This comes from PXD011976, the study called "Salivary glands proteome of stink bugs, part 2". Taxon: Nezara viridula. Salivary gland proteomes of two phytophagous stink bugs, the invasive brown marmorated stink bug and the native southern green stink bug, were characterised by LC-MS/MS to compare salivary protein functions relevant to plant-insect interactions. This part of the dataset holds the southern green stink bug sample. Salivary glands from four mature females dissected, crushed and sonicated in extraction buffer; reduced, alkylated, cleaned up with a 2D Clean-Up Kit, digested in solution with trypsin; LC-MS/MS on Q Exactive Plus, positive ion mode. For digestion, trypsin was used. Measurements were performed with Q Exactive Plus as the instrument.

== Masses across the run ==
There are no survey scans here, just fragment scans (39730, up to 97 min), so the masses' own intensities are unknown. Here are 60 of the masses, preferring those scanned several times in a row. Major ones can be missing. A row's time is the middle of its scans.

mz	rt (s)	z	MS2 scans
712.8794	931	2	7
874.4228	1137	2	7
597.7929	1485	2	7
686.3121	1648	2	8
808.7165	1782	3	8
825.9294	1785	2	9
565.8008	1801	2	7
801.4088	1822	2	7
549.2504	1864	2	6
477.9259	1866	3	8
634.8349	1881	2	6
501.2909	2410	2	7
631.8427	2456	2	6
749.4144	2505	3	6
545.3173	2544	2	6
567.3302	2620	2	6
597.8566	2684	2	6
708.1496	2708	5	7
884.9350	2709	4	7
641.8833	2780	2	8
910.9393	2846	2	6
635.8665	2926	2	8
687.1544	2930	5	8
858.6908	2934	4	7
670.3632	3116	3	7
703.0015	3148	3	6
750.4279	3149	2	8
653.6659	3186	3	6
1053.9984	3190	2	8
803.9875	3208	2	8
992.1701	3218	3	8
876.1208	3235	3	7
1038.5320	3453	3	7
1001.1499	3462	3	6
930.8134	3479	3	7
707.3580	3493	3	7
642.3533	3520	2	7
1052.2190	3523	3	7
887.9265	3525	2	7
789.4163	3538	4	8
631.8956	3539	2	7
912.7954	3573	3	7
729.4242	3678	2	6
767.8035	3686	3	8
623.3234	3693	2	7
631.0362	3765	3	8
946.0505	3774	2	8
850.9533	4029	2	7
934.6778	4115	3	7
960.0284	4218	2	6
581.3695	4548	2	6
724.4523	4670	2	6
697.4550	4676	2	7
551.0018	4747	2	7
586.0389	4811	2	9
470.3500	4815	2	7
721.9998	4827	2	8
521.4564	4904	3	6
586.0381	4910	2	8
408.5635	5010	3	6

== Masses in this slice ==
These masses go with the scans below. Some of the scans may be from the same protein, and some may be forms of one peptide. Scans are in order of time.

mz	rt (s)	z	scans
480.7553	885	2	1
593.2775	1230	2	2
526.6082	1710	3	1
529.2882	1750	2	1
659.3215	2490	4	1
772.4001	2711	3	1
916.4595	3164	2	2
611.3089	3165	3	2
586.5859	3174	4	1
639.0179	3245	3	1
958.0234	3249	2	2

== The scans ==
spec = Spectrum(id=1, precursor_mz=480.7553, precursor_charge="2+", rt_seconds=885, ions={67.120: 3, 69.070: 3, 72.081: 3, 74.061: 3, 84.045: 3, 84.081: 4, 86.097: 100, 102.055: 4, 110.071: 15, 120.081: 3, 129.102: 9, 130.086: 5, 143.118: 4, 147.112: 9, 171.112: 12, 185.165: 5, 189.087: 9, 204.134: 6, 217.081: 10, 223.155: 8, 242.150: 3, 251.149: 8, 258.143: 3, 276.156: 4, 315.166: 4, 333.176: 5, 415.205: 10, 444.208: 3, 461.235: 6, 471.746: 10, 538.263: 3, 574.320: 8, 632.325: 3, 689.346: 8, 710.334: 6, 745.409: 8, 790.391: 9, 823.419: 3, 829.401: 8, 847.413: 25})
Identified fragments: y1 +K at 147.11, y2 +G at 204.13, y3 +E at 333.18, y4 +Q at 461.24, y5 +I at 574.32, y6 +D at 689.35, y7 +T at 790.39, y8 +G at 847.41, b2 +IG at 171.11, y1-H2O at 129.10, y1-NH3 at 130.09, y3-H2O at 315.17, y4-NH3 at 444.21, y8-H2O at 829.40, y8-H2O²⁺ at 415.21, a2 at 143.12, precursor-H2O²⁺ at 471.75, int. TD-CO at 189.09, int. TD at 217.08, int. IQ at 242.15, immonium T at 74.06, immonium E-H2O at 84.05, immonium K-NH3 at 84.08, immonium L/I at 86.10, immonium E at 102.06
Top hit: IGTDIQEGK [0.99]
From: Farnesyl pyrophosphate synthase (FPPS, A0A386JVA3)

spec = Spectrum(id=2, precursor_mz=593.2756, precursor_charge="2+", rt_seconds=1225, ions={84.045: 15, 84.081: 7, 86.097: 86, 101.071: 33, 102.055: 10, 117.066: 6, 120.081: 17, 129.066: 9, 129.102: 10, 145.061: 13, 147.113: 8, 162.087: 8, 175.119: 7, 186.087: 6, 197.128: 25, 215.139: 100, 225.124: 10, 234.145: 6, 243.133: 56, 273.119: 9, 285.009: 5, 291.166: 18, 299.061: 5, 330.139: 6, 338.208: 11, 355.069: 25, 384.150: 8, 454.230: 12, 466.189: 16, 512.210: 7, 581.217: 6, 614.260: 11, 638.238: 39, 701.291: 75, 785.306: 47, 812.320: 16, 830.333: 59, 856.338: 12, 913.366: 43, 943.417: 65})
Identified fragments: y1 +K at 147.11, y2 +S at 234.15, y3 +G at 291.17, y4 +Y at 454.23, y5 +C[Carbamidomethyl] at 614.26, y6 +S at 701.29, y7 +E at 830.33, y8 +L at 943.42, b2 +EI at 243.13, y1-H2O at 129.10, y7-H2O at 812.32, b2-H2O at 225.12, b3-H2O at 338.21, a1 at 102.06, a2 at 215.14, int. GS-CO at 117.07, int. GS at 145.06, immonium E-H2O at 84.05, immonium K-NH3 at 84.08, immonium L/I at 86.10
Top hit: EILESC[Carbamidomethyl]YGSK [0.99]
From: Farnesyl pyrophosphate synthase (FPPS, A0A386JVA3)

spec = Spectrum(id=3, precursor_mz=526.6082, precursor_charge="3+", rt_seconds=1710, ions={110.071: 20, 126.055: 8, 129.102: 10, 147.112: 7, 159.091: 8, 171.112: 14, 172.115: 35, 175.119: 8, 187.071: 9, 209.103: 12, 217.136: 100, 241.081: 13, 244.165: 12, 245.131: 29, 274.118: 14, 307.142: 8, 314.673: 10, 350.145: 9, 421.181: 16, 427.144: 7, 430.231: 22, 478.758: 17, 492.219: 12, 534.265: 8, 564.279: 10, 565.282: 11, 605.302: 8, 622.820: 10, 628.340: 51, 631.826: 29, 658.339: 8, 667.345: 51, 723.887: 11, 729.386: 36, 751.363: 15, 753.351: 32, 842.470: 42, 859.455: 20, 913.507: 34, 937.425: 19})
Identified fragments: y1 +R at 175.12, y5 at 628.34, y5²⁺ at 314.67, y6 +T at 729.39, y7 +L at 842.47, y8 +A at 913.51, y11²⁺ +PDH at 631.83, y12²⁺ +A at 667.35, y13²⁺ +L at 723.89, b2 +ML at 245.13, y11-H2O²⁺ at 622.82, y12-H2O²⁺ at 658.34, a2 at 217.14, int. HA at 209.10, int. PDH at 350.15, int. APDH at 421.18, int. PDHAL at 534.27, immonium H at 110.07
Top hit: MLAPDHALTPENIR [0.99]
From: Farnesyl pyrophosphate synthase (FPPS, A0A386JVA3)

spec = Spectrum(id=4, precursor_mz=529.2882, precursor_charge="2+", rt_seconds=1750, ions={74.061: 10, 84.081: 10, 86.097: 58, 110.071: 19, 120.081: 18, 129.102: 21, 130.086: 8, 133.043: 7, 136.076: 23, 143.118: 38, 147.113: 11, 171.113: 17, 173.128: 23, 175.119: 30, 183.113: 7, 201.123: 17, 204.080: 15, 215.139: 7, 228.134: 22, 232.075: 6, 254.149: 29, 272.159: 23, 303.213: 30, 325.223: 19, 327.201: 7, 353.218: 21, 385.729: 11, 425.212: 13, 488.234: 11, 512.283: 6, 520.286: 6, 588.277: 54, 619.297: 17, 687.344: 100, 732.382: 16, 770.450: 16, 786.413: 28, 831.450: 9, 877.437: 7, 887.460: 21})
Identified fragments: y1 +R at 175.12, y3 +SY at 425.21, y4 +Y at 588.28, y5 +V at 687.34, y6 +V at 786.41, y7 +T at 887.46, b2 +GL at 171.11, b3 +T at 272.16, b3-H2O at 254.15, b4-H2O at 353.22, a2 at 143.12, precursor-H2O²⁺ at 520.29, int. TV-CO at 173.13, int. TV-H2O at 183.11, int. TV at 201.12, int. LT at 215.14, immonium T at 74.06, immonium L/I at 86.10, immonium Y at 136.08
Top hit: GLTVVYSYR [0.99]
From: Farnesyl pyrophosphate synthase (FPPS, A0A386JVA3)

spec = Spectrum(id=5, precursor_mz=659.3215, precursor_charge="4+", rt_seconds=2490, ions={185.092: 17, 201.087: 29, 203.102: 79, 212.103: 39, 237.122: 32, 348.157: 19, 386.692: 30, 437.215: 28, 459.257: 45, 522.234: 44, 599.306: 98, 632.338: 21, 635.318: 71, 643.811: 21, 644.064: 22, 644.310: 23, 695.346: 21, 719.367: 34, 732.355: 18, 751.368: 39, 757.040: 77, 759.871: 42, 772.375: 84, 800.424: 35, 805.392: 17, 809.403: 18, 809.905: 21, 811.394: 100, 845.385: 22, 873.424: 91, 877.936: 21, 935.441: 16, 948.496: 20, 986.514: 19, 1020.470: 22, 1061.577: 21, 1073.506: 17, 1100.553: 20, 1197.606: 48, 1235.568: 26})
Identified fragments: y4 at 522.23, y5 +L at 635.32, y6 +H at 772.38, y6²⁺ at 386.69, y7 +T at 873.42, y7²⁺ at 437.22, y8 +I at 986.51, y9 +N at 1100.55, y10 +P at 1197.61, y10²⁺ at 599.31, y13²⁺ +SSF at 759.87, y14²⁺ +V at 809.40, y15²⁺ +H at 877.94, y16²⁺ +D at 935.44, y18³⁺ +TL at 695.35, y20³⁺ +GQ at 757.04, y21³⁺ +Y at 811.39, b2 +TT at 203.10, b2-H2O at 185.09, b3-H2O at 348.16, int. PN at 212.10, y14²⁺ 13C at 809.91
Top hit: TTYGQTLDHVSSFPNITHLTMDR [0.99]
From: Farnesyl pyrophosphate synthase (FPPS, A0A386JVA3)

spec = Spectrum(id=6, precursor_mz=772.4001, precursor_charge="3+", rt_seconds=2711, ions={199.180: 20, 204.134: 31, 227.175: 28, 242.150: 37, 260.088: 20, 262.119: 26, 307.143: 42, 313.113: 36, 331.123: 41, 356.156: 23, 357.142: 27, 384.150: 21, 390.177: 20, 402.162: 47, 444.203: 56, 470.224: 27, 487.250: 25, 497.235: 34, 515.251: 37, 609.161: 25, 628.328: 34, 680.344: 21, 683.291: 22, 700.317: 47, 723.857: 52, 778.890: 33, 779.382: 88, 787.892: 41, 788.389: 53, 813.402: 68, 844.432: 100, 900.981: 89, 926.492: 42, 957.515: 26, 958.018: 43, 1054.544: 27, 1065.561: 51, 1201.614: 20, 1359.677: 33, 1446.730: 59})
Identified fragments: y2 +C[Carbamidomethyl]K at 307.14, y3 +H at 444.20, y5 +QQ at 700.32, y6 +L at 813.40, y7 +L at 926.49, y8 +Q at 1054.54, y9 +F at 1201.61, y11 +GT at 1359.68, y11²⁺ at 680.34, y12 +S at 1446.73, y12²⁺ at 723.86, y13²⁺ +Q at 787.89, y14²⁺ +I at 844.43, y15²⁺ +L at 900.98, y16²⁺ +L at 957.52, b4 at 331.12, b5 +A at 402.16, b6 +L at 515.25, b7 +L at 628.33, y5-NH3 at 683.29, y13-H2O²⁺ at 778.89, y13-NH3²⁺ at 779.38, b4-H2O at 313.11, b5-H2O at 384.15, b6-H2O at 497.24, a6 at 487.25, int. LL-CO at 199.18, int. LL at 227.18, int. IQ at 242.15, int. GSD at 260.09, y13²⁺ 13C at 788.39, y16²⁺ 13C at 958.02
Top hit: AGSDALLIQSGTFQLLQQHC[Carbamidomethyl]K [0.99]
From: Farnesyl pyrophosphate synthase (FPPS, A0A386JVA3)

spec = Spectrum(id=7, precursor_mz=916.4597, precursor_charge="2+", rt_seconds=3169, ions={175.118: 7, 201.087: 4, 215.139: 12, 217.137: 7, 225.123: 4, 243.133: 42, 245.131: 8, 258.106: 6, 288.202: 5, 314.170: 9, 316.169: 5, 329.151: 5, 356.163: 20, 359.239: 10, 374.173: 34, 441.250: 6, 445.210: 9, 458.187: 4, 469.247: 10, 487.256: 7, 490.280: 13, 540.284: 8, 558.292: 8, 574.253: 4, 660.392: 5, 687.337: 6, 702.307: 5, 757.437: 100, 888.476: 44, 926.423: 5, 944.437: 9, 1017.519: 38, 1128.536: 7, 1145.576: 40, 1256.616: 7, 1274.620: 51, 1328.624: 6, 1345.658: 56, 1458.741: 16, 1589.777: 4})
Identified fragments: y1 +R at 175.12, y2 +L at 288.20, y3 +A at 359.24, y4 +M at 490.28, y7 +PGL at 757.44, y8 +M at 888.48, y9 +E at 1017.52, y10 +Q at 1145.58, y11 +E at 1274.62, y12 +A at 1345.66, y13 +L at 1458.74, y14 +M at 1589.78, b2 +EL at 243.13, b3 +M at 374.17, b4 +L at 487.26, b5 +A at 558.29, b6 +E at 687.34, b8 +QE at 944.44, y11-H2O at 1256.62, y12-NH3 at 1328.62, b2-H2O at 225.12, b3-H2O at 356.16, b4-H2O at 469.25, b5-H2O at 540.28, b8-H2O at 926.42, a2 at 215.14, int. AE at 201.09, int. LM-CO at 217.14, int. LM at 245.13, int. EQ at 258.11, int. LAE at 314.17, int. MLA at 316.17, int. MLAE at 445.21, int. AEQE at 458.19
Top hit: ELMLAEQEMPGLMALR [0.99]
From: Adenosylhomocysteinase (NEZAVI_LOCUS6829, A0A9P0H7J4)

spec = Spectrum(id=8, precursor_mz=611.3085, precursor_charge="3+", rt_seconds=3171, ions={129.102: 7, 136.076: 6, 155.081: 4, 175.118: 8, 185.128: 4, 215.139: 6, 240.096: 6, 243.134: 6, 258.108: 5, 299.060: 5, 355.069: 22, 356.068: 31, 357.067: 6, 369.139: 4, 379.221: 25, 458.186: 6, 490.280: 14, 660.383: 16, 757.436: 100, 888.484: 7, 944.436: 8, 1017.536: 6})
Same neutral mass as scan 7, in a different charge state and at about the same time. Recurring here: scan 7's b2, b8, y1, y4, y7 and y8.
Identified fragments: y1 +R at 175.12, y4 +MAL at 490.28, y6 +GL at 660.38, y7 +P at 757.44, y7²⁺ at 379.22, y8 +M at 888.48, b2 +EL at 243.13, b8 at 944.44, a2 at 215.14, int. PG at 155.08, int. LA at 185.13, int. EQ-H2O at 240.10, int. EQ at 258.11, int. AEQE at 458.19
Top hit: ELMLAEQEMPGLMALR [0.90]
From: Adenosylhomocysteinase (NEZAVI_LOCUS6829, A0A9P0H7J4)

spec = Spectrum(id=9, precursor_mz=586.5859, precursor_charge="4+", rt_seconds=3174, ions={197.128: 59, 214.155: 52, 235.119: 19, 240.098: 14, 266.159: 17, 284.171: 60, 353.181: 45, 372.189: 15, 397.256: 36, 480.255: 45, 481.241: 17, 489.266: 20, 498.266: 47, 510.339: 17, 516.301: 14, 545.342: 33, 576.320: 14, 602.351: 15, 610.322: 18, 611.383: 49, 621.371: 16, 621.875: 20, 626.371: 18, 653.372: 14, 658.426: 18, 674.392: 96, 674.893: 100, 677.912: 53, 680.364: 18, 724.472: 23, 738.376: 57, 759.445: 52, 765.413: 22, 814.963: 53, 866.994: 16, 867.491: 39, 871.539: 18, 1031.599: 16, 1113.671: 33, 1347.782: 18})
Identified fragments: y2 +HK at 284.17, y3 +L at 397.26, y4 +L at 510.34, y5 +T at 611.38, y6 +L at 724.47, y7 +F at 871.54, y9 +EL at 1113.67, y11 +PH at 1347.78, y11²⁺ at 674.39, y13²⁺ +GL at 759.45, y15²⁺ +SQ at 866.99, b4 at 498.27, y2-H2O at 266.16, y14-NH3²⁺ at 814.96, b3-NH3 at 353.18, b4-H2O at 480.26, b4-NH3 at 481.24, a2 at 214.16, int. PH at 235.12, y11²⁺ 13C at 674.89
Top hit: QIQQLSQGLPHELFLTLLHK [0.99]
From: Farnesyl pyrophosphate synthase (FPPS, A0A386JVA3)

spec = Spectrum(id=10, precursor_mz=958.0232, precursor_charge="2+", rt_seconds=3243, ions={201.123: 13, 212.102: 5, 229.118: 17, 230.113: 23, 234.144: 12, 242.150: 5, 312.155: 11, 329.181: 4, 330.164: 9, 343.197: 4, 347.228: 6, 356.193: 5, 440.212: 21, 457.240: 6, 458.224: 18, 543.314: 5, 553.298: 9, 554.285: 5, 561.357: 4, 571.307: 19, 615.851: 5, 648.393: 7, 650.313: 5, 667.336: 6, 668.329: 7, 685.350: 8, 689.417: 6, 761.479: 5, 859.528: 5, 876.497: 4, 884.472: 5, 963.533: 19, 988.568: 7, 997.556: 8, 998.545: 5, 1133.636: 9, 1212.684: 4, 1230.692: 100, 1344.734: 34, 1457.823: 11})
Identified fragments: y2 +SK at 234.14, y3 +I at 347.23, y5 +TL at 561.36, y6 +S at 648.39, y7 +L at 761.48, y8 +D at 876.50, y9 +S at 963.53, y11 +GI at 1133.64, y12 +P at 1230.69, y12²⁺ at 615.85, y13 +N at 1344.73, y14 +L at 1457.82, b2 +DL at 229.12, b3 +T at 330.16, b4 +Q at 458.22, b5 +L at 571.31, b6 +N at 685.35, y12-H2O at 1212.68, b3-H2O at 312.16, b4-H2O at 440.21, b5-H2O at 553.30, b5-NH3 at 554.29, b6-H2O at 667.34, b6-NH3 at 668.33, a2 at 201.12, a5 at 543.31, int. NP at 212.10, int. TQ at 230.11, int. QL at 242.15, int. LTQ at 343.20, int. QLN at 356.19, int. TQLN at 457.24
Top hit: DLTQLNPGISDLSTLISK [0.99]
From: Farnesyl pyrophosphate synthase (FPPS, A0A386JVA3)

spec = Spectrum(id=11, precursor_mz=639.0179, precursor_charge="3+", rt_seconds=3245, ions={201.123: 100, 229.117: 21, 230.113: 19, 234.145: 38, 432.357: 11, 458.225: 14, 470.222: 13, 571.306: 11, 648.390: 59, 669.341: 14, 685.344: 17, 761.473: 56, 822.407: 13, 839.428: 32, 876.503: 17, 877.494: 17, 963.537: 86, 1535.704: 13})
Same neutral mass as scan 10, at another charge and at about the same time. Recurring here: that scan's b4, b5, b6, y2, y6, y7, y8 and y9.
Identified fragments: y2 +SK at 234.15, y6 at 648.39, y7 +L at 761.47, y8 +D at 876.50, y9 +S at 963.54, b2 +DL at 229.12, b4 +TQ at 458.23, b5 +L at 571.31, b6 +N at 685.34, b8 +PG at 839.43, b8-NH3 at 822.41, a2 at 201.12, int. TQ at 230.11, int. PGISD at 470.22
Top hit: DLTQLNPGISDLSTLISK [0.99]
From: Farnesyl pyrophosphate synthase (FPPS, A0A386JVA3)

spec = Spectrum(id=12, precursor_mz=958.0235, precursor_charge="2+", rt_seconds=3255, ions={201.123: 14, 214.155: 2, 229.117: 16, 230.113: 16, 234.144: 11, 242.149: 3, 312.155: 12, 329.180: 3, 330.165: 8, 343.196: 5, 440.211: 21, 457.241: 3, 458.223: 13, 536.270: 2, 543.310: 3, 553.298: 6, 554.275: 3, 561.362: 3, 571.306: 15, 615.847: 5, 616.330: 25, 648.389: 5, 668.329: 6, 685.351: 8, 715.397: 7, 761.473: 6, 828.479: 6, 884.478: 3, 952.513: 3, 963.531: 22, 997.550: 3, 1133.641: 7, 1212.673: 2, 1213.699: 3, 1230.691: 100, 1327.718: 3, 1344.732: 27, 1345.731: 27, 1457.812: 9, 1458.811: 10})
Same neutral mass as scan 11, in a different charge state and at about the same time. The peaks in common include scan 11's b2, b4, b5, b6, y2, y6, y7 and y9.
Identified fragments: y2 +SK at 234.14, y5 +TLI at 561.36, y6 +S at 648.39, y7 +L at 761.47, y9 +SD at 963.53, y11 +GI at 1133.64, y12 +P at 1230.69, y12²⁺ at 615.85, y13 +N at 1344.73, y14 +L at 1457.81, b2 +DL at 229.12, b3 +T at 330.17, b4 +Q at 458.22, b5 +L at 571.31, b6 +N at 685.35, b9 +PGI at 952.51, y12-H2O at 1212.67, y13-NH3 at 1327.72, b3-H2O at 312.16, b4-H2O at 440.21, b5-H2O at 553.30, b5-NH3 at 554.28, b6-NH3 at 668.33, a2 at 201.12, a5 at 543.31, int. QL-CO at 214.16, int. TQ at 230.11, int. QL at 242.15, int. LTQ at 343.20, int. TQLN at 457.24, y13 13C at 1345.73, y14 13C at 1458.81
Top hit: DLTQLNPGISDLSTLISK [0.99]
From: Farnesyl pyrophosphate synthase (FPPS, A0A386JVA3)

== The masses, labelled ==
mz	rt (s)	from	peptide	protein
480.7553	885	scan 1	IGTDIQEGK	FPPS
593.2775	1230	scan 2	EILESC[Carbamidomethyl]YGSK	FPPS
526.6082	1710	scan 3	MLAPDHALTPENIR	FPPS
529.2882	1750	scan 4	GLTVVYSYR	FPPS
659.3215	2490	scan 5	TTYGQTLDHVSSFPNITHLTMDR	FPPS
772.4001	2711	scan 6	AGSDALLIQSGTFQLLQQHC[Carbamidomethyl]K	FPPS
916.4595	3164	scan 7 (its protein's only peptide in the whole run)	ELMLAEQEMPGLMALR	Adenosylhomocysteinase (A0A9P0H7J4) (rests on one peptide)
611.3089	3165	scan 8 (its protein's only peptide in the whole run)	ELMLAEQEMPGLMALR	Adenosylhomocysteinase (A0A9P0H7J4) (rests on one peptide)
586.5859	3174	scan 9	QIQQLSQGLPHELFLTLLHK	FPPS
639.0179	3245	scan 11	DLTQLNPGISDLSTLISK	FPPS
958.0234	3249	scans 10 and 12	DLTQLNPGISDLSTLISK	FPPS

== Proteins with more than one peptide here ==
- Scans 1, 2, 3, 4, 5, 6, 9, 10, 11 and 12: 8 peptides of Farnesyl pyrophosphate synthase (FPPS, A0A386JVA3). These scans cover residues 83-100, 114-136, 181-201, 220-242, 308-316, 334-343 and 378-397 of its 403 residues.